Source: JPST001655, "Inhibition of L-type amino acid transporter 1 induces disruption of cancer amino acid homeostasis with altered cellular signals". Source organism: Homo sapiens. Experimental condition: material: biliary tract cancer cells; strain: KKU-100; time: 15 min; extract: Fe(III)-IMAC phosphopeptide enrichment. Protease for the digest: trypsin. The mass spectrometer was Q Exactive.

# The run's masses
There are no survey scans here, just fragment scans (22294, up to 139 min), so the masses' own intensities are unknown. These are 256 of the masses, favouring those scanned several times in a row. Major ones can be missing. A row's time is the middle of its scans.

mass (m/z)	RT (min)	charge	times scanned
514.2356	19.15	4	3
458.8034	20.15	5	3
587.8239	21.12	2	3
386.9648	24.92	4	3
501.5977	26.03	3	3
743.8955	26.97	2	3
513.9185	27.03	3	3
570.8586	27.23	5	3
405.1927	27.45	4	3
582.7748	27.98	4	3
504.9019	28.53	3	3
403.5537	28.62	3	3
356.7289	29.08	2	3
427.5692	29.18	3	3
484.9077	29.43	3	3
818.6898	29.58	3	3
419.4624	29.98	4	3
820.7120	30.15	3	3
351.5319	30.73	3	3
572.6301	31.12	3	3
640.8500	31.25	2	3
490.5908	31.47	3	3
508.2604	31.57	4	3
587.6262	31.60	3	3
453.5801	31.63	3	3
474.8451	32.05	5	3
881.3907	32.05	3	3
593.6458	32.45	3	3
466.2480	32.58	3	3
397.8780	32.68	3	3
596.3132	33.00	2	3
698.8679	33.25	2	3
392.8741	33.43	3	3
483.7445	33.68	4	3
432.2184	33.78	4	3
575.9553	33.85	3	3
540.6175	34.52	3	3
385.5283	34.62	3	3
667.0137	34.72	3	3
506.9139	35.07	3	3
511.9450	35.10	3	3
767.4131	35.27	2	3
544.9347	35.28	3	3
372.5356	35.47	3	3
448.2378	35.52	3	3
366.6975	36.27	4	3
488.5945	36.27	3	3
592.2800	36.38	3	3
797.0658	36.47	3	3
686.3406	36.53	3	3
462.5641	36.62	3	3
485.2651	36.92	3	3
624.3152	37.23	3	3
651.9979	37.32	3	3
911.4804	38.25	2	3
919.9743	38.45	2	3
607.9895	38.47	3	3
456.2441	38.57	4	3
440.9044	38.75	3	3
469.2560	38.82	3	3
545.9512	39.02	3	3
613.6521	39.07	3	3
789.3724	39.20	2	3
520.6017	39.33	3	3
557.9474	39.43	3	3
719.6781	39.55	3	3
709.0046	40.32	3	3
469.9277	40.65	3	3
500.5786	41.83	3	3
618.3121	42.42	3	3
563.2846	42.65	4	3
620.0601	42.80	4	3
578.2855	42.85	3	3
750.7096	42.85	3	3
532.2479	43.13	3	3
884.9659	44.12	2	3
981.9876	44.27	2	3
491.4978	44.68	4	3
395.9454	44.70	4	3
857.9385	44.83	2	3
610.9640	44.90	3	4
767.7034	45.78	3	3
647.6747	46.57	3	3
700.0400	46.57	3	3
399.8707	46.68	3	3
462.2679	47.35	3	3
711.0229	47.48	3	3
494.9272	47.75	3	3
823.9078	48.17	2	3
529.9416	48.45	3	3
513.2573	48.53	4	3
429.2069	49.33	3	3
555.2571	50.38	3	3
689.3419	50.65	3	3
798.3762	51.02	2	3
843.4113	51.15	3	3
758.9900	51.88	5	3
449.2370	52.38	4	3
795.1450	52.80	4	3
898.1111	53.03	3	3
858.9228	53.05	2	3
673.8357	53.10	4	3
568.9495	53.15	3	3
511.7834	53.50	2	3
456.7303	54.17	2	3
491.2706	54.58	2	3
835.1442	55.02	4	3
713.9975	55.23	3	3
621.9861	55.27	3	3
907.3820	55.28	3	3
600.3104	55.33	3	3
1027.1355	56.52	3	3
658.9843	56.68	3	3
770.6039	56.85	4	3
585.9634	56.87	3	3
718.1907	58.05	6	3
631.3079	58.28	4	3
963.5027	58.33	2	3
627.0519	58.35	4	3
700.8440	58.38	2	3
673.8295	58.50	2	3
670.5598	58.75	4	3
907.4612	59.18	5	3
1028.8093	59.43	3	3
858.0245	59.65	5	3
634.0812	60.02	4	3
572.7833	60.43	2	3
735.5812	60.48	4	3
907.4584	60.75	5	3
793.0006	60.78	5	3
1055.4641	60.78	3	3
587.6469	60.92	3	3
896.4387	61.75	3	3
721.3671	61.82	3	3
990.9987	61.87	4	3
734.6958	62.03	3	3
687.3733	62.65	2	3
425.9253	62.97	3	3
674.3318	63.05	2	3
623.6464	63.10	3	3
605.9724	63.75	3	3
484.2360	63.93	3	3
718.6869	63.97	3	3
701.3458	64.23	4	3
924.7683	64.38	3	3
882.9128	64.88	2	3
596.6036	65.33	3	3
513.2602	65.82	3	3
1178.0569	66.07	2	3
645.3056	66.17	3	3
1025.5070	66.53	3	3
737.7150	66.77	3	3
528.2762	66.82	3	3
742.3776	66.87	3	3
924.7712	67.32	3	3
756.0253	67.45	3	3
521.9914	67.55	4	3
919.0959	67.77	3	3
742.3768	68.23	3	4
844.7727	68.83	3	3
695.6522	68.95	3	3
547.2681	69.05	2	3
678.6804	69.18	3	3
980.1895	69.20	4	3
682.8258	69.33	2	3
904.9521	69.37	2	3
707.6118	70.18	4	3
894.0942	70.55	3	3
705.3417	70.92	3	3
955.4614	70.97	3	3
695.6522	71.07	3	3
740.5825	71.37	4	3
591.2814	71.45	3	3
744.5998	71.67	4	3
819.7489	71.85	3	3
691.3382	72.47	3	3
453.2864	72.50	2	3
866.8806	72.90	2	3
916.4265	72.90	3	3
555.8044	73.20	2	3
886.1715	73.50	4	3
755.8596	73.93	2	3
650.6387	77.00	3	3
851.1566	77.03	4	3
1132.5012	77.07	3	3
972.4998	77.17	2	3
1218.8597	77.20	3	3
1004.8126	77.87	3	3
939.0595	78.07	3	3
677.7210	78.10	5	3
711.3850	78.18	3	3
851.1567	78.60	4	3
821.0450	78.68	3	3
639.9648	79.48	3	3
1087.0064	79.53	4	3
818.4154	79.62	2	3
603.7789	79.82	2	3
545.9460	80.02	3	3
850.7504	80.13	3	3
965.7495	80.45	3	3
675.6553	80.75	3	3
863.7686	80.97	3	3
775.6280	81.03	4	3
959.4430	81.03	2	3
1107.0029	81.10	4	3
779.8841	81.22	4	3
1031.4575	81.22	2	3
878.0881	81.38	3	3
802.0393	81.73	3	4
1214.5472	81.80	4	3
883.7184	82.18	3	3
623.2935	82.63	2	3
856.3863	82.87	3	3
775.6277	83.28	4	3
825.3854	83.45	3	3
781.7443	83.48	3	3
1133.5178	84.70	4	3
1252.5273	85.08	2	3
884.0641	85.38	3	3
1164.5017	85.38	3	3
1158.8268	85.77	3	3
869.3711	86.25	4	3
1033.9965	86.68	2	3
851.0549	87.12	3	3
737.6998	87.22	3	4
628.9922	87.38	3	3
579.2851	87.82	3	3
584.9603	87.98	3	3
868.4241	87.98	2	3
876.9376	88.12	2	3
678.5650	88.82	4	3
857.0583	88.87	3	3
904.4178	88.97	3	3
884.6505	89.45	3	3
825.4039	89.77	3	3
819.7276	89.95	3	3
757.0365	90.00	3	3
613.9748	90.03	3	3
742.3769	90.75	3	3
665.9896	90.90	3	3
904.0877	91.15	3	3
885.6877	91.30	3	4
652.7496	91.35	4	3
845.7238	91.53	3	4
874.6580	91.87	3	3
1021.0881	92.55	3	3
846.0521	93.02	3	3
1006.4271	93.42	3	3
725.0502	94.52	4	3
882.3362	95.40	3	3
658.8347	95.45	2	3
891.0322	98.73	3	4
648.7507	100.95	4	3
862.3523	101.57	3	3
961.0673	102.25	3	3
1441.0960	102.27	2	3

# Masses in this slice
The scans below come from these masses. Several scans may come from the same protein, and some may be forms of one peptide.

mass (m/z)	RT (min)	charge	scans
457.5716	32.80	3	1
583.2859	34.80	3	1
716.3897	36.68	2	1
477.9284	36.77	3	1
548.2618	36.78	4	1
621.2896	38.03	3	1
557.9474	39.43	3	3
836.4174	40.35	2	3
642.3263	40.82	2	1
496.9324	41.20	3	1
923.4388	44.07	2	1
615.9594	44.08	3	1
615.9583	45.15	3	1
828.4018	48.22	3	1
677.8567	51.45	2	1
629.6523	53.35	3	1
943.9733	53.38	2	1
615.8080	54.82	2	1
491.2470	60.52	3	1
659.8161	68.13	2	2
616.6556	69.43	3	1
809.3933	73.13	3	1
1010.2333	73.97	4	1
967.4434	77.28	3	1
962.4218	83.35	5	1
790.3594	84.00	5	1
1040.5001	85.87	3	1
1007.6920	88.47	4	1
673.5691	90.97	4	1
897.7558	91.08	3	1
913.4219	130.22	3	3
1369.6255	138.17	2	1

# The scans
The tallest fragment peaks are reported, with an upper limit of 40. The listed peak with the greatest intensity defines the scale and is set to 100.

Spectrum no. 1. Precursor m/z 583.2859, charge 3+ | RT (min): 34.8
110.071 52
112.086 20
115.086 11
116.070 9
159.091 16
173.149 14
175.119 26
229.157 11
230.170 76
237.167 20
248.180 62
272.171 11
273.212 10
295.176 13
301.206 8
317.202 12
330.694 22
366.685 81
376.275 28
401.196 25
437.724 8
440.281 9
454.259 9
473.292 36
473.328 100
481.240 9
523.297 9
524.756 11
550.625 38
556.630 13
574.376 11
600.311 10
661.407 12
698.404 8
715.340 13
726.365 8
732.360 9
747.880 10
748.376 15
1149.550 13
Explained peaks: 376.275: y1 +K(tmt), 473.328: y2 +P, 237.167: y2 2+, 574.376: y3 +T, 661.407: y4 +S, 301.206: b1 +(tmt)-A, 229.157: b2 2+ +R, 732.360: b4 +C(cam)D, 366.685: b4 2+, 440.281: b2-NH3, 600.311: b3-NH3, 715.340: b4-NH3, 401.196: b5-H3PO4 2+, 273.212: a1, 550.625: prec-H3PO4 3+, 112.086: immonium R-NH3, 230.170: tag ion
Proposed peptides:
1. (tmt)-ARC(cam)DS(ph)TSSTPK(tmt) (90%)
Protein: Rap1 GTPase-activating protein 2 (RAP1GAP2, Q684P5)

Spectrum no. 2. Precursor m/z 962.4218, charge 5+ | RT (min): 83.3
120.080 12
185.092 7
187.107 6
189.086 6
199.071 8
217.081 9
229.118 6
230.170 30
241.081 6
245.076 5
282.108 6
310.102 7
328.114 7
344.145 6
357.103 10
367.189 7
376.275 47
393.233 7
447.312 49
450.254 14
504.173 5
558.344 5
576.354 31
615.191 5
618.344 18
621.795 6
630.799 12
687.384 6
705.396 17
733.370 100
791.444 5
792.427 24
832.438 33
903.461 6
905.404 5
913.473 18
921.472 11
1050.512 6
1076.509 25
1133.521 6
Explained peaks: nothing assigned
Proposed peptides: no confident match

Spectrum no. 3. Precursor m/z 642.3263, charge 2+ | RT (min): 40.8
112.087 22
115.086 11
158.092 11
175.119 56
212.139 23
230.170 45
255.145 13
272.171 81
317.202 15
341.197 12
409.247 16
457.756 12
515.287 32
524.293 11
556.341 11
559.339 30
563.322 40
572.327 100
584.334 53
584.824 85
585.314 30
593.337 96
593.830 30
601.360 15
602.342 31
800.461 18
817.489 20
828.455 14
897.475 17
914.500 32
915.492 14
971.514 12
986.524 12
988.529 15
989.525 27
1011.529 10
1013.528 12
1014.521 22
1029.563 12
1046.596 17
Explained peaks: 175.119: y1 +R, 272.171: y2 +P, 317.202: b1 +(tmt)-S, 601.360: b3 +QR, 158.092: y1-NH3, 255.145: y2-NH3, 341.197: y3-H3PO4, 585.314: y5-H3PO4, 584.334: b3-NH3, 828.455: b5-NH3, 914.500: b6-H3PO4, 457.756: b6-H3PO4 2+, 593.337: prec-H3PO4 2+, 112.087: immonium R-NH3, 230.170: tag ion
Proposed peptides:
1. (tmt)-SQRPFS(ph)PR (99%)
Protein: Leucine zipper protein 1 (LUZP1, Q86V48)

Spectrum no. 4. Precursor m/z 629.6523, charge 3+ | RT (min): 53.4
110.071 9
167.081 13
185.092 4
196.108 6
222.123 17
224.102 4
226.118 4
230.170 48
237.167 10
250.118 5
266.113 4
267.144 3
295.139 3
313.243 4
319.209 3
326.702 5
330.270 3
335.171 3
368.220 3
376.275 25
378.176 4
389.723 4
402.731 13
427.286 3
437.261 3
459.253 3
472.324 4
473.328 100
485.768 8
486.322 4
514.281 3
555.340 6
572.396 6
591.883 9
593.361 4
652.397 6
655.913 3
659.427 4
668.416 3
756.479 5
Explained peaks: 376.275: y1 +K(tmt), 473.328: y2 +P, 237.167: y2 2+, 572.396: y3 +V, 659.427: y4 +S, 756.479: y5 +P, 591.883: y7-H3PO4 2+, 655.913: y8-H3PO4 2+, 167.081: PS-H2O internal, 185.092: PS internal, 226.118: PQ internal, 486.322: QK(tmt) internal, 230.170: tag ion
Proposed peptides:
1. (ac)-ATS(ph)PQK(tmt)S(ph)PSVPK(tmt) (75%)
2. (ac)-AT(ph)SPQK(tmt)S(ph)PSVPK(tmt) (20%)
Same sequence; the site is what is uncertain.
Protein: Alpha-parvin (PARVA, Q9NVD7)

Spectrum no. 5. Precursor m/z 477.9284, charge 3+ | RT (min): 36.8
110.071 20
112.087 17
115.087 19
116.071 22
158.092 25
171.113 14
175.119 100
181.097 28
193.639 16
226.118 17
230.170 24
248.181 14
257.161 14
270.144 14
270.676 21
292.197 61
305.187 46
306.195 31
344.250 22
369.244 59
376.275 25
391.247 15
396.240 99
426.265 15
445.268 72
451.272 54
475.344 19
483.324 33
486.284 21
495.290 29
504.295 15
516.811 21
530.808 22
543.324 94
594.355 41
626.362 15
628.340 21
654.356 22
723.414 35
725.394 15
Explained peaks: 175.119: y1 +R, 543.324: y5, 193.639: b1 2+ +(tmt)-R, 483.324: b2 +P, 306.195: b3 2+ +Q, 158.092: y1-NH3, 257.161: y2-NH3, 626.362: y6-H3PO4, 723.414: y7-H3PO4, 594.355: b3-NH3, 396.240: b5-H3PO4 2+, 495.290: b7-H3PO4 2+, 530.808: b8-H3PO4 2+, 445.268: prec-H3PO4 3+, 171.113: AV internal, 226.118: PQ internal, 270.144: PTA internal, 112.087: immonium R-NH3, 230.170: tag ion
Proposed peptides:
1. (tmt)-RPQPT(ph)PTAVR (99%)
Protein: BTB/POZ domain-containing protein KCTD15 (KCTD15, Q96SI1)

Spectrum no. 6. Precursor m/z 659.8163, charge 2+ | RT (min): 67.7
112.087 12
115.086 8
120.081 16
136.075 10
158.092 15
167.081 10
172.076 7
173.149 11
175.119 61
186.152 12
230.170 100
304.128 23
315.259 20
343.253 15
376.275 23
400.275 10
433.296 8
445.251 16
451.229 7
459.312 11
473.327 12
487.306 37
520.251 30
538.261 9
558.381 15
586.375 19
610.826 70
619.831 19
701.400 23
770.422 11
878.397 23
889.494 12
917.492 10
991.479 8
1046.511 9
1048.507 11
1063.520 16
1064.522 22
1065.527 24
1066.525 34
Explained peaks: 175.119: y1 +R, 451.229: y3 +FE, 343.253: b1 +(tmt)-L, 400.275: b2 +G, 487.306: b3 +S, 586.375: b4 +V, 701.400: b5 +D, 158.092: y1-NH3, 520.251: y4-H3PO4, 878.397: y8-H3PO4, 770.422: b6-H3PO4, 917.492: b7-H3PO4, 315.259: a1, 459.312: a3, 558.381: a4, 610.826: prec-H3PO4 2+, 112.087: immonium R-NH3, 120.081: immonium F, 230.170: tag ion
Proposed peptides:
1. (tmt)-LGSVDS(ph)FER (99%)
Protein: TBC1 domain family member 4 (TBC1D4, O60343)

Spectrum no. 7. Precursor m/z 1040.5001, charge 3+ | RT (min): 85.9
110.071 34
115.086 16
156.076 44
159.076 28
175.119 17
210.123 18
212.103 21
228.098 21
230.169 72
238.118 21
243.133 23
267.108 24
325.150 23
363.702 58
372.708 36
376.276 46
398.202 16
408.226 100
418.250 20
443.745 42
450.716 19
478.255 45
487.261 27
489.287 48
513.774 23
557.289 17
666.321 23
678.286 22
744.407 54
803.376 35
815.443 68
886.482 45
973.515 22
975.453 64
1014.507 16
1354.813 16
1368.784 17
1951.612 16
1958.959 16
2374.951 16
Explained peaks: 156.076: y1 +H, 398.202: y3 +LE, 418.250: b2 +(tmt)-ST, 489.287: b3 +A, 744.407: b6 +PSA, 815.443: b7 +A, 886.482: b8 +A, 973.515: b9 +S, 267.108: y2-H2O, 110.071: immonium H, 230.169: tag ion
Proposed peptides:
1. (tmt)-STAPSAAASAS(ph)ASAAASSPAGGGAEALELLEH (65%)
2. (tmt)-STAPSAAAS(ph)ASASAAASSPAGGGAEALELLEH (15%)
3. something else (20%)
Same sequence; the site is what is uncertain.
Protein: Transcription intermediary factor 1-beta (TRIM28, Q13263), if the peptide is right

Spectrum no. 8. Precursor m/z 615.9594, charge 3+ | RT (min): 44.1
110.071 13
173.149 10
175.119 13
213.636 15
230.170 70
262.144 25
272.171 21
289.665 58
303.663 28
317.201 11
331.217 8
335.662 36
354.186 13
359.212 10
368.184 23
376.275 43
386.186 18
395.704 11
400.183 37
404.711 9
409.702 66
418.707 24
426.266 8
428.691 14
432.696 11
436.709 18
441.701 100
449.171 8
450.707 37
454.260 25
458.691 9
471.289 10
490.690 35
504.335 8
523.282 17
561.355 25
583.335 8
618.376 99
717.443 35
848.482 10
Explained peaks: 376.275: y1 +K(tmt), 504.335: y2 +Q, 561.355: y3 +G, 618.376: y4 +G, 717.443: y5 +V, 848.482: y6 +M, 317.201: b1 +(tmt)-S, 454.260: b2 +H, 449.171: b5 2+ +S(ph)M(ox)E, 523.282: b3-H3PO4, 262.144: b3-H3PO4 2+, 335.662: b4-H3PO4 2+, 400.183: b5-H3PO4 2+, 450.707: b6-H3PO4 2+, 490.690: b6-H2O 2+, 426.266: a2, 110.071: immonium H, 230.170: tag ion
Proposed peptides:
1. (tmt)-SHS(ph)M(ox)ETMVGGQK(tmt) (99%)
Protein: Rap1 GTPase-activating protein 2 (RAP1GAP2, Q684P5)

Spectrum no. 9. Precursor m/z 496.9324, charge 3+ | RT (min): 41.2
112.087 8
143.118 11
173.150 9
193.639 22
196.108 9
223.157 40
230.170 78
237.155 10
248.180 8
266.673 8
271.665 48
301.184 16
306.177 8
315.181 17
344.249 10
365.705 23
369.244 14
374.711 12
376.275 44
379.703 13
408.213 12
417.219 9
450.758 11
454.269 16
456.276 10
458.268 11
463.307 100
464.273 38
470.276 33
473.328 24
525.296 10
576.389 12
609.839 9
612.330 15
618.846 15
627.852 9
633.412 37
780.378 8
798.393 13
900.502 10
Explained peaks: 376.275: y1 +K(tmt), 463.307: y2 +S, 576.389: y3 +L, 633.412: y4 +G, 193.639: b1 2+ +(tmt)-R, 237.155: b2 2+ +S, 456.276: b2-NH3, 271.665: b3-H3PO4 2+, 315.181: b4-H3PO4 2+, 379.703: b5-H3PO4 2+, 408.213: b6-H3PO4 2+, 464.273: prec-H3PO4 3+, 112.087: immonium R-NH3, 230.170: tag ion
Proposed peptides:
1. (tmt)-RSS(ph)SEGLSK(tmt) (90%)
2. (tmt)-RSSS(ph)EGLSK(tmt) (5%)
Same sequence; the site is what is uncertain.
Protein: Leucine zipper protein 1 (LUZP1, Q86V48)

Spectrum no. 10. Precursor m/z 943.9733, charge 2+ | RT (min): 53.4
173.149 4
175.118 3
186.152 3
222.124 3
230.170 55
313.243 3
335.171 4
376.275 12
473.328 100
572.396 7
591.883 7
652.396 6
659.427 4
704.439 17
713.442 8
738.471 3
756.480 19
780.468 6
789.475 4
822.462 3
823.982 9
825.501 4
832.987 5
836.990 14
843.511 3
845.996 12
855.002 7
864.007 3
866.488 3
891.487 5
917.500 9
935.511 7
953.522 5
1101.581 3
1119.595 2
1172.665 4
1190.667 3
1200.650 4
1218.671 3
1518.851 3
Explained peaks: 376.275: y1 +K(tmt), 473.328: y2 +P, 572.396: y3 +V, 659.427: y4 +S, 756.480: y5 +P, 738.471: y5-H2O, 825.501: y6-H3PO4, 591.883: y7-H3PO4 2+, 704.439: y9-H3PO4 2+, 866.488: b6-H3PO4, 230.170: tag ion
Proposed peptides:
1. (ac)-ATS(ph)PQK(tmt)S(ph)PSVPK(tmt) (75%)
2. (ac)-AT(ph)SPQK(tmt)S(ph)PSVPK(tmt) (25%)
Same sequence; the site is what is uncertain.
Protein: Alpha-parvin (PARVA, Q9NVD7)

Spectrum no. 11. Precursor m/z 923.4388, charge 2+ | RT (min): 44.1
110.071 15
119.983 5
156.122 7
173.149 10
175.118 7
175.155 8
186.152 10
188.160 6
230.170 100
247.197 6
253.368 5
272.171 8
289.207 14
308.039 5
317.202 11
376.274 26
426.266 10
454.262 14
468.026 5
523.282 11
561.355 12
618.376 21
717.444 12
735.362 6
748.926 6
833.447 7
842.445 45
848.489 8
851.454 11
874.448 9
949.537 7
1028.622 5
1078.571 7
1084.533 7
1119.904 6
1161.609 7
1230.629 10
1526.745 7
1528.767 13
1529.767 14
Same neutral mass as scan 8, at another charge and at about the same time. Shared peaks include that scan's b1, b2, y1, y3, y4, y5 and y6.
Explained peaks: 376.274: y1 +K(tmt), 561.355: y3 +GQ, 618.376: y4 +G, 717.444: y5 +V, 848.489: y6 +M, 949.537: y7 +T, 1078.571: y8 +E, 317.202: b1 +(tmt)-S, 454.262: b2 +H, 1161.609: y9-CH4SO, 523.282: b3-H3PO4, 289.207: a1, 426.266: a2, 874.448: prec-H3PO4 2+, 110.071: immonium H, 230.170: tag ion
Proposed peptides:
1. (tmt)-SHS(ph)M(ox)ETMVGGQK(tmt) (99%)
Protein: Rap1 GTPase-activating protein 2 (RAP1GAP2, Q684P5)

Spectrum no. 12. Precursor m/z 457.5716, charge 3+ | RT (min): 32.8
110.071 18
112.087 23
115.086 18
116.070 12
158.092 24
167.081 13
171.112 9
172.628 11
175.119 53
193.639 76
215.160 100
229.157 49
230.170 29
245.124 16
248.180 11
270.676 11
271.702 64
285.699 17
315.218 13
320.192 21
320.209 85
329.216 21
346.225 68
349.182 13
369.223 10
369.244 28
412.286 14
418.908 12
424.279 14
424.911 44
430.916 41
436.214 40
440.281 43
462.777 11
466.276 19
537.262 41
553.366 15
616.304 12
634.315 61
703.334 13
Explained peaks: 175.119: y1 +R, 349.182: y3 +SS, 436.214: y4 +S, 537.262: y5 +T, 634.315: y6 +P, 193.639: b1 2+ +(tmt)-R, 229.157: b2 2+ +A, 285.699: b3 2+ +I, 158.092: y1-NH3, 245.124: y2-NH3, 616.304: y6-H2O, 703.334: y7-H3PO4, 440.281: b2-NH3, 553.366: b3-NH3, 320.209: b4-H3PO4 2+, 462.777: b7-H3PO4 2+, 424.911: prec-H3PO4 3+, 112.087: immonium R-NH3, 230.170: tag ion
Proposed peptides:
1. (tmt)-RAIS(ph)PTSSSR (99%)
Protein: Protein unc-13 homolog B (UNC13B, O14795)

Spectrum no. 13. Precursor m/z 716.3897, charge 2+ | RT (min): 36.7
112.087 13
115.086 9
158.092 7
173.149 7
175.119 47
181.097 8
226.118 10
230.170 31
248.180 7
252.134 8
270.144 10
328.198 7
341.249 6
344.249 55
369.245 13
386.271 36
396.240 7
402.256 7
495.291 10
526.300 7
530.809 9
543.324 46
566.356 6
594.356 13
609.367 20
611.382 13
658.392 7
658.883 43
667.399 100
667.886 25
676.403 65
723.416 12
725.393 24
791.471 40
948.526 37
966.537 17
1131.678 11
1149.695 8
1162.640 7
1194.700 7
Explained peaks: 175.119: y1 +R, 543.324: y5, 386.271: b1 +(tmt)-R, 611.382: b3 +PQ, 158.092: y1-NH3, 328.198: y3-NH3, 526.300: y5-NH3, 723.416: y7-H3PO4, 948.526: y9-H3PO4, 594.356: b3-NH3, 791.471: b5-H3PO4, 396.240: b5-H3PO4 2+, 495.291: b7-H3PO4 2+, 530.809: b8-H3PO4 2+, 667.399: prec-H3PO4 2+, 226.118: PQ internal, 252.134: PTA-H2O internal, 270.144: PTA internal, 112.087: immonium R-NH3, 230.170: tag ion
Proposed peptides:
1. (tmt)-RPQPT(ph)PTAVR (99%)
Protein: BTB/POZ domain-containing protein KCTD15 (KCTD15, Q96SI1)

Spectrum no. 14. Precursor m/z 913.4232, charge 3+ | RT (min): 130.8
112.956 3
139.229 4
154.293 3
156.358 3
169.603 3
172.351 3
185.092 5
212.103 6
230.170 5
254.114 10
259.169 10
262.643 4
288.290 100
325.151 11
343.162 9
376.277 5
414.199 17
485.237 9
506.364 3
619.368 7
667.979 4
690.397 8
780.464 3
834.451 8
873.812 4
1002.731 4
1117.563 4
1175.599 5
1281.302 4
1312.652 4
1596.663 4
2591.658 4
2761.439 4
Explained peaks: 376.277: y1 +K(tmt), 619.368: y4 +GGE, 690.397: y5 +A, 834.451: y7 +GS, 1117.563: y10 +PGE, 185.092: b2 +(ac)-AA, 343.162: b4 +SA, 414.199: b5 +A, 485.237: b6 +A, 254.114: b3-H2O, 325.151: b4-H2O, 212.103: GPG internal, 230.170: tag ion
Proposed peptides:
1. (ac)-AASAAAASAAAASAASGS(ph)PGPGEGSAGGEK(tmt) (65%)
2. (ac)-AASAAAASAAAASAAS(ph)GSPGPGEGSAGGEK(tmt) (10%)
3. (ac)-AASAAAASAAAAS(ph)AASGSPGPGEGSAGGEK(tmt) (10%)
4. something else (15%)
Same sequence; the site is what is uncertain.
Protein: Transcription intermediary factor 1-beta (TRIM28, Q13263)

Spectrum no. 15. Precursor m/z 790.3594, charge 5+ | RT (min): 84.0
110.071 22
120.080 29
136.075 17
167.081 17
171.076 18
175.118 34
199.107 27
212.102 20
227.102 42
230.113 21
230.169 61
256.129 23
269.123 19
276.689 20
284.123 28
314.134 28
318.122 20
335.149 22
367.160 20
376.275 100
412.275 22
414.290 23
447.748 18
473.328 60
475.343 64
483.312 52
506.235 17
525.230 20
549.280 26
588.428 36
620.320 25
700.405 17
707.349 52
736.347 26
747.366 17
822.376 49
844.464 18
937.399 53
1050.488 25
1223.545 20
Explained peaks: 175.118: y1 +R, 335.149: y2 +C(cam), 549.280: y4 +TI, 620.320: y5 +A, 707.349: y6 +S, 822.376: y7 +D, 937.399: y8 +D, 1050.488: y9 +L, 414.290: b2 +(tmt)-LA, 318.122: y2-NH3, 483.312: b3-H3PO4, 747.366: b5-H3PO4, 1223.545: b11-H3PO4, 212.102: PGG internal, 256.129: SAP internal, 269.123: PGGG internal, 284.123: PEG internal, 230.169: tag ion
Proposed peptides:
1. (tmt)-LAS(ph)PS(ph)GSTSSGLEVVAPEGTSAPGGGPGTLDDSATIC(cam)R (30%)
2. (tmt)-LAS(ph)PSGSTSS(ph)GLEVVAPEGTSAPGGGPGTLDDSATIC(cam)R (15%)
3. (tmt)-LAS(ph)PSGS(ph)TSSGLEVVAPEGTSAPGGGPGTLDDSATIC(cam)R (15%)
4. (tmt)-LAS(ph)PSGSTS(ph)SGLEVVAPEGTSAPGGGPGTLDDSATIC(cam)R (10%)
5. something else (30%)
Same sequence; the site is what is uncertain.
Protein: Transcription intermediary factor 1-beta (TRIM28, Q13263), if the peptide is right

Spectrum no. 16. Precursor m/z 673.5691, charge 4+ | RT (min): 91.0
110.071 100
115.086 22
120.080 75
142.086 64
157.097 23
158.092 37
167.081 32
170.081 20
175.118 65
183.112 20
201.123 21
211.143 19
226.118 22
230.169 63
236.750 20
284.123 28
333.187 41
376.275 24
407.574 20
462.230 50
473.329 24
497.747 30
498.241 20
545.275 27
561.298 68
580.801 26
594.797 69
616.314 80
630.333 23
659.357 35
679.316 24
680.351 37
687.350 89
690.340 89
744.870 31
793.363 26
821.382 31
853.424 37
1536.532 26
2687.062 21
Explained peaks: 175.118: y1 +R, 333.187: y3 +SA, 462.230: y4 +E, 561.298: y5 +V, 690.340: y6 +E, 821.382: y7 +M, 545.275: b3 +(tmt)-EEG, 616.314: b4 +A, 687.350: b5 +A, 793.363: b13 2+, 158.092: y1-NH3, 853.424: b7-H3PO4, 594.797: b10-H3PO4 2+, 659.357: a5, 110.071: immonium H, 230.169: tag ion
Proposed peptides:
1. (tmt)-EEGAAPS(ph)PTHVAELATMEVESAR (85%)
2. (tmt)-EEGAAPSPT(ph)HVAELATMEVESAR (10%)
Same sequence; the site is what is uncertain.
Protein: Sorting nexin-15 (SNX15, Q9NRS6)

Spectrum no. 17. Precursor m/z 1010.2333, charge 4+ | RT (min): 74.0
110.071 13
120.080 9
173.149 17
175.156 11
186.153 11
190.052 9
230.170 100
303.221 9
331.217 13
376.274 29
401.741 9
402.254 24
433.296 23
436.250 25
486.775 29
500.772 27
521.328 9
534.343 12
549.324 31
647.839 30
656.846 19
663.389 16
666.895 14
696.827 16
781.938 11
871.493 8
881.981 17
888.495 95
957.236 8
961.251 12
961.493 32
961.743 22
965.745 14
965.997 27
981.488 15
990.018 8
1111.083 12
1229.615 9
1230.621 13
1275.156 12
Explained peaks: 376.274: y1 +K(tmt), 433.296: y2 +G, 663.389: y4 +TE, 888.495: y6 +PQ, 666.895: y8 2+ +SK(tmt), 781.938: y10 2+ +TE, 881.981: y12 2+ +AE, 990.018: y14 2+ +SE, 1111.083: y16 2+ +EL, 331.217: b1 +(tmt)-T, 402.254: b2 +A, 549.324: b3 +F, 401.741: b5 2+ +PR, 871.493: b6-H3PO4, 436.250: b6-H3PO4 2+, 500.772: b7-H3PO4 2+, 696.827: b10-H3PO4 2+, 303.221: a1, 521.328: a3, 120.080: immonium F, 230.170: tag ion
Proposed peptides:
1. (tmt)-TAFPRS(ph)EPQS(ph)PTEELSEAETESK(tmt)PQTEGK(tmt) (90%)
2. (tmt)-TAFPRS(ph)EPQSPT(ph)EELSEAETESK(tmt)PQTEGK(tmt) (5%)
Same sequence; the site is what is uncertain.
Protein: Sorting nexin-19 (SNX19, Q92543)

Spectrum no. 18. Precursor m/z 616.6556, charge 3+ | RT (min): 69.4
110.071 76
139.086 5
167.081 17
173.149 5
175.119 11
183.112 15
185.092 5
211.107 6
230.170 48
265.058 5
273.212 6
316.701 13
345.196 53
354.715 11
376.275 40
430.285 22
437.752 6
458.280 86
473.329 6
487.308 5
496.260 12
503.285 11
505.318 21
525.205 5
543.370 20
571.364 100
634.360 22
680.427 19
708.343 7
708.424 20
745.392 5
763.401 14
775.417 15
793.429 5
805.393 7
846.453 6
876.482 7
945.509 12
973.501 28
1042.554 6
Explained peaks: 376.275: y1 +K(tmt), 505.318: y2 +E, 634.360: y3 +E, 763.401: y4 +E, 876.482: y5 +L, 345.196: b1 +(tmt)-D, 458.280: b2 +L, 571.364: b3 +L, 708.424: b4 +H, 354.715: b4 2+, 487.308: y2-H2O, 745.392: y4-H2O, 945.509: y6-H3PO4, 1042.554: y7-H3PO4, 437.752: b6-H3PO4 2+, 430.285: a2, 543.370: a3, 680.427: a4, 265.058: PS(ph) internal, 110.071: immonium H, 230.170: tag ion
Proposed peptides:
1. (tmt)-DLLHPS(ph)LEEEK(tmt) (99%)
Protein: Ribosomal protein eS27-like (RPS27L, Q71UM5)

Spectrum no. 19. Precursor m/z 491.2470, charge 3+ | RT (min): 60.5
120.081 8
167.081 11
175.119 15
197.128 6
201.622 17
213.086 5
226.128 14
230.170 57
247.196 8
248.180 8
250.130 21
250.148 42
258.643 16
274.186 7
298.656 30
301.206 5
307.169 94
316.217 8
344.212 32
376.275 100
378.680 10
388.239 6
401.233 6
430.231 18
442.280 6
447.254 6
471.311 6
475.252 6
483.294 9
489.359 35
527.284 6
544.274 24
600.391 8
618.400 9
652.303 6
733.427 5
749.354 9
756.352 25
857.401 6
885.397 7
Explained peaks: 376.275: y1 +K(tmt), 489.359: y2 +I, 618.400: y3 +E, 733.427: y4 +D, 344.212: b1 +(tmt)-N, 475.252: b2 +M, 600.391: y3-H2O, 544.274: b3-H3PO4, 756.352: b5-H3PO4, 885.397: b6-H3PO4, 316.217: a1, 447.254: a2, 230.170: tag ion
Proposed peptides:
1. (tmt)-NMS(ph)PDEIK(tmt) (99%)
Protein: SAP30-binding protein (SAP30BP, Q9UHR5)

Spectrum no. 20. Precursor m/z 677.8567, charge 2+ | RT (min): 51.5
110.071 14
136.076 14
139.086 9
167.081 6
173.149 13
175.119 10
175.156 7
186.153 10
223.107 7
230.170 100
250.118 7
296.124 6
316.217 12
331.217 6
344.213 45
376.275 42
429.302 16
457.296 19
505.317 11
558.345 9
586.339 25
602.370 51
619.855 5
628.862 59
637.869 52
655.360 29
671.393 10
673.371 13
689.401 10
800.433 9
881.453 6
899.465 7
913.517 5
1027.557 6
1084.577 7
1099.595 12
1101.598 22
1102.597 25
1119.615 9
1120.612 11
Explained peaks: 376.275: y1 +K(tmt), 505.317: y2 +E, 602.370: y3 +P, 344.213: b1 +(tmt)-N, 457.296: b2 +L, 586.339: b3 +E, 671.393: y4-H3PO4, 800.433: y5-H3PO4, 913.517: y6-H3PO4, 655.360: b4-H3PO4, 881.453: b6-H3PO4, 316.217: a1, 429.302: a2, 558.345: a3, 628.862: prec-H3PO4 2+, 230.170: tag ion
Proposed peptides:
1. (tmt)-NLES(ph)PEK(tmt) (99%)
Protein: Rab proteins geranylgeranyltransferase component A 2 (CHML, P26374)

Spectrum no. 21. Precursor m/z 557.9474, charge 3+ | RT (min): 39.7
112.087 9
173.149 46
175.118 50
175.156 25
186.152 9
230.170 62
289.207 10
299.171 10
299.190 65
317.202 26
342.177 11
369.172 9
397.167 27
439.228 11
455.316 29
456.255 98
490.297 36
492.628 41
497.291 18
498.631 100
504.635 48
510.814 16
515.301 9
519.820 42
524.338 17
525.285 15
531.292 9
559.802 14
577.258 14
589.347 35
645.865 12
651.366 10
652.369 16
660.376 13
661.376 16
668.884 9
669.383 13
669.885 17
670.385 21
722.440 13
Explained peaks: 175.118: y1 +R, 456.255: y4 +PPS, 397.167: b1 +(tmt)-S(ph), 525.285: b5 2+, 342.177: y3-NH3, 439.228: y4-NH3, 490.297: y7-H3PO4 2+, 589.347: y9-H3PO4 2+, 497.291: b3-H3PO4, 577.258: b3-H2O, 559.802: b6-H3PO4 2+, 369.172: a1, 112.087: immonium R-NH3, 230.170: tag ion
Proposed peptides:
1. (tmt)-S(ph)PTPK(tmt)S(ph)PPSR (95%)
Protein: Alpha-parvin (PARVA, Q9NVD7)

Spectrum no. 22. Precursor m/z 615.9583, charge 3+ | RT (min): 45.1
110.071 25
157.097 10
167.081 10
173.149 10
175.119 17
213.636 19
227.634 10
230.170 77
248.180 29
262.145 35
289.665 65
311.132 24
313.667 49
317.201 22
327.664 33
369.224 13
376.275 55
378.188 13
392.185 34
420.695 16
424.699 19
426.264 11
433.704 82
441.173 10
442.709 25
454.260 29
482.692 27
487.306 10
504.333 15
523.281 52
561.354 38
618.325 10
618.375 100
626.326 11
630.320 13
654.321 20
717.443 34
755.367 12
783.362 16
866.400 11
The same precursor as scan 8. A modification may sit on another residue here, which would move the fragments between the two sites. The peaks in common include scan 8's b1, b2, y1, y2, y3, y4 and y5.
Explained peaks: 376.275: y1 +K(tmt), 504.333: y2 +Q, 561.354: y3 +G, 618.375: y4 +G, 717.443: y5 +V, 317.201: b1 +(tmt)-S, 454.260: b2 +H, 227.634: b2 2+, 311.132: b3 2+ +S(ph), 441.173: b5 2+ +ME, 487.306: y2-NH3, 523.281: b3-H3PO4, 262.145: b3-H3PO4 2+, 654.321: b4-H3PO4, 327.664: b4-H3PO4 2+, 783.362: b5-H3PO4, 392.185: b5-H3PO4 2+, 442.709: b6-H3PO4 2+, 482.692: b6-H2O 2+, 426.264: a2, 157.097: VG internal, 110.071: immonium H, 230.170: tag ion
Proposed peptides:
1. (tmt)-SHS(ph)METM(ox)VGGQK(tmt) (99%)
Protein: Rap1 GTPase-activating protein 2 (RAP1GAP2, Q684P5)

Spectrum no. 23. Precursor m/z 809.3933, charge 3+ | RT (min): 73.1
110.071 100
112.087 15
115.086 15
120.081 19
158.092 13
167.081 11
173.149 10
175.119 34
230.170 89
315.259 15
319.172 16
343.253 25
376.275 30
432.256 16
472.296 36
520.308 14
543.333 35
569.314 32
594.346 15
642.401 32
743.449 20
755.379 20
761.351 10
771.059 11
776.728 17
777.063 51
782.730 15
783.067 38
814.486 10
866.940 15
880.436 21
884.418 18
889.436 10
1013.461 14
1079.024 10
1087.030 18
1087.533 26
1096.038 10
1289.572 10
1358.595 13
Explained peaks: 175.119: y1 +R, 319.172: y3 +GS, 432.256: y4 +L, 569.314: y5 +H, 755.379: y7 +GE, 884.418: y8 +E, 1013.461: y9 +E, 1289.572: y11 +FE, 343.253: b1 +(tmt)-L, 472.296: b2 +E, 543.333: b3 +A, 642.401: b4 +V, 743.449: b5 +T, 814.486: b6 +A, 158.092: y1-NH3, 1358.595: y12-H3PO4, 520.308: b8-H3PO4 2+, 880.436: b14-H3PO4 2+, 315.259: a1, 776.728: prec-H3PO4 3+, 110.071: immonium H, 112.087: immonium R-NH3, 120.081: immonium F, 230.170: tag ion
Proposed peptides:
1. (tmt)-LEAVTARS(ph)FEEEGEHLGSR (99%)
Protein: Oxysterol-binding protein-related protein 1 (OSBPL1A, Q9BXW6)

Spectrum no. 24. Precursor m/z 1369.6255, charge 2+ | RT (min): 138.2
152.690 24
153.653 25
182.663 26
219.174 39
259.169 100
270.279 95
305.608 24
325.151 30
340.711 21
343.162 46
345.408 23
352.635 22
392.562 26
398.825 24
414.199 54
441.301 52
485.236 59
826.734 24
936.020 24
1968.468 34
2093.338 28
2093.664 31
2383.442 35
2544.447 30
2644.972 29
Explained peaks: 343.162: b4, 414.199: b5 +A, 485.236: b6 +A, 325.151: b4-H2O
Proposed peptides:
1. (ac)-AASAAAASAAAASAASGSPGPGEGS(ph)AGGEK(tmt) (55%)
2. something else (45%)
Protein: Transcription intermediary factor 1-beta (TRIM28, Q13263), if the peptide is right

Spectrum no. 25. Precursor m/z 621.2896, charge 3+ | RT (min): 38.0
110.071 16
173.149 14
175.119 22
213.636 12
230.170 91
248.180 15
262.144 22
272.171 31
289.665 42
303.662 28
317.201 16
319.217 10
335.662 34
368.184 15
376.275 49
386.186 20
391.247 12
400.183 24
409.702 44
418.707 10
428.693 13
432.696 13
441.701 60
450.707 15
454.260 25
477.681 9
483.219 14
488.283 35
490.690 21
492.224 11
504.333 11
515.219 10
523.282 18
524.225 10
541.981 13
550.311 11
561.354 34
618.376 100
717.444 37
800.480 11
Compared with scan 11, the neutral mass is about 15.98 Da heavier. The peaks in common include that scan's b1, b2, y1, y3, y4 and y5.
Explained peaks: 376.275: y1 +K(tmt), 504.333: y2 +Q, 561.354: y3 +G, 618.376: y4 +G, 717.444: y5 +V, 317.201: b1 +(tmt)-S, 454.260: b2 +H, 800.480: y6-CH4SO, 523.282: b3-H3PO4, 262.144: b3-H3PO4 2+, 335.662: b4-H3PO4 2+, 400.183: b5-H3PO4 2+, 450.707: b6-H3PO4 2+, 490.690: b6-H2O 2+, 524.225: b7-H3PO4 2+, 110.071: immonium H, 230.170: tag ion
Proposed peptides:
1. (tmt)-SHS(ph)M(ox)ETM(ox)VGGQK(tmt) (99%)
Protein: Rap1 GTPase-activating protein 2 (RAP1GAP2, Q684P5)

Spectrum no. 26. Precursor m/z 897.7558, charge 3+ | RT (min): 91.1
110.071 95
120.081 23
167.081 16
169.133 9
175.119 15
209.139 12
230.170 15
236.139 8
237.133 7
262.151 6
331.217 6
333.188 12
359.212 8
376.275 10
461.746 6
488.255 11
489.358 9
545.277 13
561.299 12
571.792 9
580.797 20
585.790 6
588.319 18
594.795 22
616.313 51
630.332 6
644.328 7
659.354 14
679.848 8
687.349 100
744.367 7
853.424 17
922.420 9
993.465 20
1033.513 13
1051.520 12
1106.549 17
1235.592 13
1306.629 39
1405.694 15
The same neutral mass as scan 16, at another charge and at about the same time. Recurring here: that scan's b3, b4, b5, y1, y3 and y5.
Explained peaks: 175.119: y1 +R, 333.188: y3 +SA, 561.299: y5 +VE, 922.420: y8 +TME, 993.465: y9 +A, 1106.549: y10 +L, 1235.592: y11 +E, 1306.629: y12 +A, 1405.694: y13 +V, 359.212: b1 +(tmt)-E, 488.255: b2 +E, 545.277: b3 +G, 616.313: b4 +A, 687.349: b5 +A, 853.424: b7-H3PO4, 1051.520: b9-H3PO4, 594.795: b10-H3PO4 2+, 644.328: b11-H3PO4 2+, 679.848: b12-H3PO4 2+, 744.367: b13-H3PO4 2+, 331.217: a1, 588.319: a4, 659.354: a5, 209.139: HV-CO internal, 237.133: HV internal, 110.071: immonium H, 230.170: tag ion
Proposed peptides:
1. (tmt)-EEGAAPS(ph)PTHVAELATMEVESAR (90%)
2. (tmt)-EEGAAPSPT(ph)HVAELATMEVESAR (10%)
Same sequence; the site is what is uncertain.
Protein: Sorting nexin-15 (SNX15, Q9NRS6)

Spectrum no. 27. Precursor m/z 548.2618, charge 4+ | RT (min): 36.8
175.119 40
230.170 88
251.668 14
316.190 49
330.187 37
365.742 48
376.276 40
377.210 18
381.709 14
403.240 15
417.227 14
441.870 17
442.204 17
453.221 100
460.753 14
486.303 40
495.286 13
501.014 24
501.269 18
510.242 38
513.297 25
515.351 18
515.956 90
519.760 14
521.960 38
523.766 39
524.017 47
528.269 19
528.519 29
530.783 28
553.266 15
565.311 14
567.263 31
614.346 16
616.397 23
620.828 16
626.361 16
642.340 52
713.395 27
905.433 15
Explained peaks: 376.276: y1 +K(tmt), 365.742: y4 2+ +PTR, 330.187: b4 2+, 905.433: b6 +MD, 453.221: b6 2+, 510.242: b7 2+ +N, 567.263: b8 2+ +N, 515.351: y2-NH3, 616.397: y3-NH3, 513.297: b3-NH3, 642.340: b4-NH3, 523.766: prec-H3PO4 4+, 230.170: tag ion, 524.017: prec-H3PO4 4+ 13C
Proposed peptides:
1. (tmt)-RGSEMDNNC(cam)S(ph)PTRK(tmt) (90%)
Protein: Methyl-CpG-binding domain protein 4 (MBD4, O95243)

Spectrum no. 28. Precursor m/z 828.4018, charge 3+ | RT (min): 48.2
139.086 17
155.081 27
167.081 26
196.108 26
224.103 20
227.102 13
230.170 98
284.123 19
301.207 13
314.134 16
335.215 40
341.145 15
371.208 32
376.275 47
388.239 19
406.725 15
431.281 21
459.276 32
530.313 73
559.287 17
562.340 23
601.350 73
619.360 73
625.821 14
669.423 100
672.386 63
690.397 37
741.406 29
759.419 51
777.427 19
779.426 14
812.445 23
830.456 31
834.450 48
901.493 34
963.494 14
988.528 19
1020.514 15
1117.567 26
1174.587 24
Explained peaks: 376.275: y1 +K(tmt), 562.340: y3 +GE, 619.360: y4 +G, 690.397: y5 +A, 777.427: y6 +S, 834.450: y7 +G, 963.494: y8 +E, 1020.514: y9 +G, 1117.567: y10 +P, 559.287: y10 2+, 1174.587: y11 +G, 301.207: b1 +(tmt)-A, 388.239: b2 +S, 459.276: b3 +A, 530.313: b4 +A, 601.350: b5 +A, 672.386: b6 +A, 759.419: b7 +S, 830.456: b8 +A, 901.493: b9 +A, 988.528: b10 +S, 741.406: b7-H2O, 812.445: b8-H2O, 431.281: a3, 155.081: PG internal, 284.123: PGE internal, 341.145: GPGE internal, 230.170: tag ion
Proposed peptides:
1. (tmt)-ASAAAASAASGS(ph)PGPGEGSAGGEK(tmt) (95%)
Protein: Transcription intermediary factor 1-beta (TRIM28, Q13263)

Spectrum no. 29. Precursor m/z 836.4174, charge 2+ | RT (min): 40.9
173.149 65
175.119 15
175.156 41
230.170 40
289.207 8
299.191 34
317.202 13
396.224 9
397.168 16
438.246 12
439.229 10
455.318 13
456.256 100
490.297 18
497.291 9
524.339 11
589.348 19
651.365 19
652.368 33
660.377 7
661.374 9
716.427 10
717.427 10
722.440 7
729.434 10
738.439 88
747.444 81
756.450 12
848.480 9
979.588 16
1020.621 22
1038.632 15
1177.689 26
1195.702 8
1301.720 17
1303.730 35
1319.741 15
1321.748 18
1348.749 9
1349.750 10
Same neutral mass as scan 21, at another charge. Recurring here: scan 21's b1, y1 and y4.
Explained peaks: 175.119: y1 +R, 456.256: y4 +PPS, 397.168: b1 +(tmt)-S(ph), 438.246: y4-H2O, 439.229: y4-NH3, 979.588: y7-H3PO4, 490.297: y7-H3PO4 2+, 1177.689: y9-H3PO4, 589.348: y9-H3PO4 2+, 497.291: b3-H3PO4, 230.170: tag ion
Proposed peptides:
1. (tmt)-S(ph)PTPK(tmt)S(ph)PPSR (85%)
2. something else (15%)
Protein: Alpha-parvin (PARVA, Q9NVD7)

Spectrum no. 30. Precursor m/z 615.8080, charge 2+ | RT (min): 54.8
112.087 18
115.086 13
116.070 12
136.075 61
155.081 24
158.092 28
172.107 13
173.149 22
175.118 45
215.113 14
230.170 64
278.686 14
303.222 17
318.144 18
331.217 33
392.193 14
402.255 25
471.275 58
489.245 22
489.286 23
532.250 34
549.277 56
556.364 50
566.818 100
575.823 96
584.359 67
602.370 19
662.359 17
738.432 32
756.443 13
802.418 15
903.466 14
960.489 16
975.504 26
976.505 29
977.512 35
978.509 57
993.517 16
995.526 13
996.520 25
Explained peaks: 175.118: y1 +R, 549.277: y5, 662.359: y6 +L, 331.217: b1 +(tmt)-T, 402.255: b2 +A, 158.092: y1-NH3, 215.113: y2-NH3, 532.250: y5-NH3, 802.418: y8-H3PO4, 471.275: b3-H3PO4, 584.359: b4-H3PO4, 738.432: b6-H3PO4, 303.222: a1, 566.818: prec-H3PO4 2+, 155.081: PG internal, 318.144: PGY internal, 112.087: immonium R-NH3, 136.075: immonium Y, 230.170: tag ion
Proposed peptides:
1. (tmt)-TAS(ph)LPGYGR (99%)
Protein: Actin-binding LIM protein 1 (ABLIM1, O14639)

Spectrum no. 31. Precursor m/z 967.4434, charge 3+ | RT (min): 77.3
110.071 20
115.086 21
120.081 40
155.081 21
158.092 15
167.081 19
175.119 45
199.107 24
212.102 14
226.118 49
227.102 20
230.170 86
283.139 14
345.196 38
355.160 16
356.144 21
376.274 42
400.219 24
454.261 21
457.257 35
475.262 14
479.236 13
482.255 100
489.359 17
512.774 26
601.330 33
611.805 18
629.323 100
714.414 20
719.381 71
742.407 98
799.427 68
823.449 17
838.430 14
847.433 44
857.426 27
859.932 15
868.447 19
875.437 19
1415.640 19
Explained peaks: 175.119: y1 +R, 475.262: y4 +TQA, 719.381: y6 +PF, 345.196: b1 +(tmt)-D, 482.255: b2 +H, 629.323: b3 +F, 742.407: b4 +L, 799.427: b5 +G, 400.219: b5 2+, 512.774: b7 2+ +PQ, 158.092: y1-NH3, 875.437: y8-H3PO4, 1415.640: y13-H3PO4, 611.805: b9-H2O 2+, 454.261: a2, 601.330: a3, 714.414: a4, 155.081: GP internal, 199.107: PE-CO internal, 226.118: PQ internal, 227.102: PE internal, 283.139: GPQ internal, 355.160: PQE internal, 356.144: PEE internal, 110.071: immonium H, 120.081: immonium F, 230.170: tag ion
Proposed peptides:
1. (tmt)-DHFLGPQESFPEENASS(ph)PFTQAR (80%)
2. (tmt)-DHFLGPQESFPEENAS(ph)SPFTQAR (15%)
Same sequence; the site is what is uncertain.
Protein: Protein unc-13 homolog B (UNC13B, O14795)

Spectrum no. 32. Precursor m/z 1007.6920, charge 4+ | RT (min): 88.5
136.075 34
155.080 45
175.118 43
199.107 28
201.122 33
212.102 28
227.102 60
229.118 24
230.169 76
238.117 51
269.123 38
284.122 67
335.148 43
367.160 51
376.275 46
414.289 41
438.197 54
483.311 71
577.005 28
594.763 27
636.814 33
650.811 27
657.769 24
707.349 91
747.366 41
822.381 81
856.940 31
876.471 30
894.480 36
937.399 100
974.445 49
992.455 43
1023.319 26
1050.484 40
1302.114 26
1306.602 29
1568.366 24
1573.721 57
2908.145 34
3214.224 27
Explained peaks: 175.118: y1 +R, 335.148: y2 +C(cam), 707.349: y6, 937.399: y8 +DD, 1050.484: y9 +L, 1573.721: y16, 414.289: b2 +(tmt)-LA, 483.311: b3-H3PO4, 747.366: b5-H2O, 992.455: b8-H3PO4, 212.102: PGG internal, 269.123: PGGG internal, 284.122: PEG internal, 230.169: tag ion
Proposed peptides:
1. (tmt)-LAS(ph)PSGS(ph)TSS(ph)GLEVVAPEGTSAPGGGPGTLDDSATIC(cam)R (25%)
2. (tmt)-LAS(ph)PSGS(ph)TS(ph)SGLEVVAPEGTSAPGGGPGTLDDSATIC(cam)R (15%)
3. (tmt)-LAS(ph)PS(ph)GS(ph)TSSGLEVVAPEGTSAPGGGPGTLDDSATIC(cam)R (10%)
4. (tmt)-LAS(ph)PSGST(ph)SS(ph)GLEVVAPEGTSAPGGGPGTLDDSATIC(cam)R (10%)
5. something else (40%)
Same sequence; the site is what is uncertain.
Protein: Transcription intermediary factor 1-beta (TRIM28, Q13263), if the peptide is right

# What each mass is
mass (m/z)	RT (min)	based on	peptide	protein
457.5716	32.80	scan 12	(tmt)-RAIS(ph)PTSSSR	UNC13B
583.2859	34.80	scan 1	(tmt)-ARC(cam)DS(ph)TSSTPK(tmt)	RAP1GAP2
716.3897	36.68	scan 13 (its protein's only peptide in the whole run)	(tmt)-RPQPT(ph)PTAVR	KCTD15 (rests on one peptide)
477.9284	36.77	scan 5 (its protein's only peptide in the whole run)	(tmt)-RPQPT(ph)PTAVR	KCTD15 (rests on one peptide)
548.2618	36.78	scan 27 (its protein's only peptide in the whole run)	(tmt)-RGSEMDNNC(cam)S(ph)PTRK(tmt)	MBD4 (rests on one peptide)
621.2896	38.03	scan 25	(tmt)-SHS(ph)M(ox)ETM(ox)VGGQK(tmt)	RAP1GAP2
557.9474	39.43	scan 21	(tmt)-S(ph)PTPK(tmt)S(ph)PPSR	PARVA
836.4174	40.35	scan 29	(tmt)-S(ph)PTPK(tmt)S(ph)PPSR	PARVA
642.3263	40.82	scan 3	(tmt)-SQRPFS(ph)PR	LUZP1
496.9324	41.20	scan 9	(tmt)-RSS(ph)SEGLSK(tmt) (site uncertain)	LUZP1
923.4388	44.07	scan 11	(tmt)-SHS(ph)M(ox)ETMVGGQK(tmt)	RAP1GAP2
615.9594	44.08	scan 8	(tmt)-SHS(ph)M(ox)ETMVGGQK(tmt)	RAP1GAP2
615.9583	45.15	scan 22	(tmt)-SHS(ph)METM(ox)VGGQK(tmt)	RAP1GAP2
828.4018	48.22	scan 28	(tmt)-ASAAAASAASGS(ph)PGPGEGSAGGEK(tmt)	TRIM28
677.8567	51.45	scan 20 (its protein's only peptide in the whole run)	(tmt)-NLES(ph)PEK(tmt)	CHML (rests on one peptide)
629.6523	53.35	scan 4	(ac)-ATS(ph)PQK(tmt)S(ph)PSVPK(tmt) (site uncertain)	PARVA
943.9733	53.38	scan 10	(ac)-ATS(ph)PQK(tmt)S(ph)PSVPK(tmt) (site uncertain)	PARVA
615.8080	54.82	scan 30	(tmt)-TAS(ph)LPGYGR	ABLIM1
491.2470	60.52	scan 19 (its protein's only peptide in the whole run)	(tmt)-NMS(ph)PDEIK(tmt)	SAP30BP (rests on one peptide)
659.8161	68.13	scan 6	(tmt)-LGSVDS(ph)FER	TBC1D4
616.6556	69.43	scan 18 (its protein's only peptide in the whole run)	(tmt)-DLLHPS(ph)LEEEK(tmt)	RPS27L (rests on one peptide)
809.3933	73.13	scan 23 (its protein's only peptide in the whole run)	(tmt)-LEAVTARS(ph)FEEEGEHLGSR	OSBPL1A (rests on one peptide)
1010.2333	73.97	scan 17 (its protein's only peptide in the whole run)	(tmt)-TAFPRS(ph)EPQS(ph)PTEELSEAETESK(tmt)PQTEGK(tmt) (site uncertain)	SNX19 (rests on one peptide)
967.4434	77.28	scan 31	(tmt)-DHFLGPQESFPEENASS(ph)PFTQAR (site uncertain)	UNC13B
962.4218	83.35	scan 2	unknown	-
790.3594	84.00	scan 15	(tmt)-LAS(ph)PS(ph)GSTSSGLEVVAPEGTSAPGGGPGTLDDSATIC(cam)R (only a guess)	TRIM28, if the peptide is right
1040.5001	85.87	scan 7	(tmt)-STAPSAAASAS(ph)ASAAASSPAGGGAEALELLEH (uncertain)	TRIM28, if the peptide is right
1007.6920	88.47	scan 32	(tmt)-LAS(ph)PSGS(ph)TSS(ph)GLEVVAPEGTSAPGGGPGTLDDSATIC(cam)R (only a guess)	TRIM28, if the peptide is right
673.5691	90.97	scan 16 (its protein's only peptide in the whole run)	(tmt)-EEGAAPS(ph)PTHVAELATMEVESAR (site uncertain)	SNX15 (rests on one peptide)
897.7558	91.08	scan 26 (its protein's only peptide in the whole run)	(tmt)-EEGAAPS(ph)PTHVAELATMEVESAR (site uncertain)	SNX15 (rests on one peptide)
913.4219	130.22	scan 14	(ac)-AASAAAASAAAASAASGS(ph)PGPGEGSAGGEK(tmt) (site uncertain)	TRIM28
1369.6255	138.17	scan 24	(ac)-AASAAAASAAAASAASGSPGPGEGS(ph)AGGEK(tmt) (uncertain)	TRIM28, if the peptide is right

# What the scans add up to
- Scans 1, 8, 11, 22 and 25: 2 peptides of Rap1 GTPase-activating protein 2 (RAP1GAP2, Q684P5). These scans cover residues 505-516 and 582-592 of its 730 residues.
- Scans 3 and 9: 2 peptides of Leucine zipper protein 1 (LUZP1, Q86V48). These scans cover residues 572-580 and 740-747 of its 1076 residues.
- Scans 4, 10, 21 and 29: 2 peptides of Alpha-parvin (PARVA, Q9NVD7). These scans cover residues 2-23 of its 372 residues.
- Scans 12 and 31: 2 peptides of Protein unc-13 homolog B (UNC13B, O14795). These scans cover residues 251-260 and 351-373 of its 1591 residues.
- Scans 14 and 28: 2 peptides of Transcription intermediary factor 1-beta (TRIM28, Q13263). These scans cover residues 2-31 of its 835 residues. Scans 7, 15, 24 and 32 may belong here too.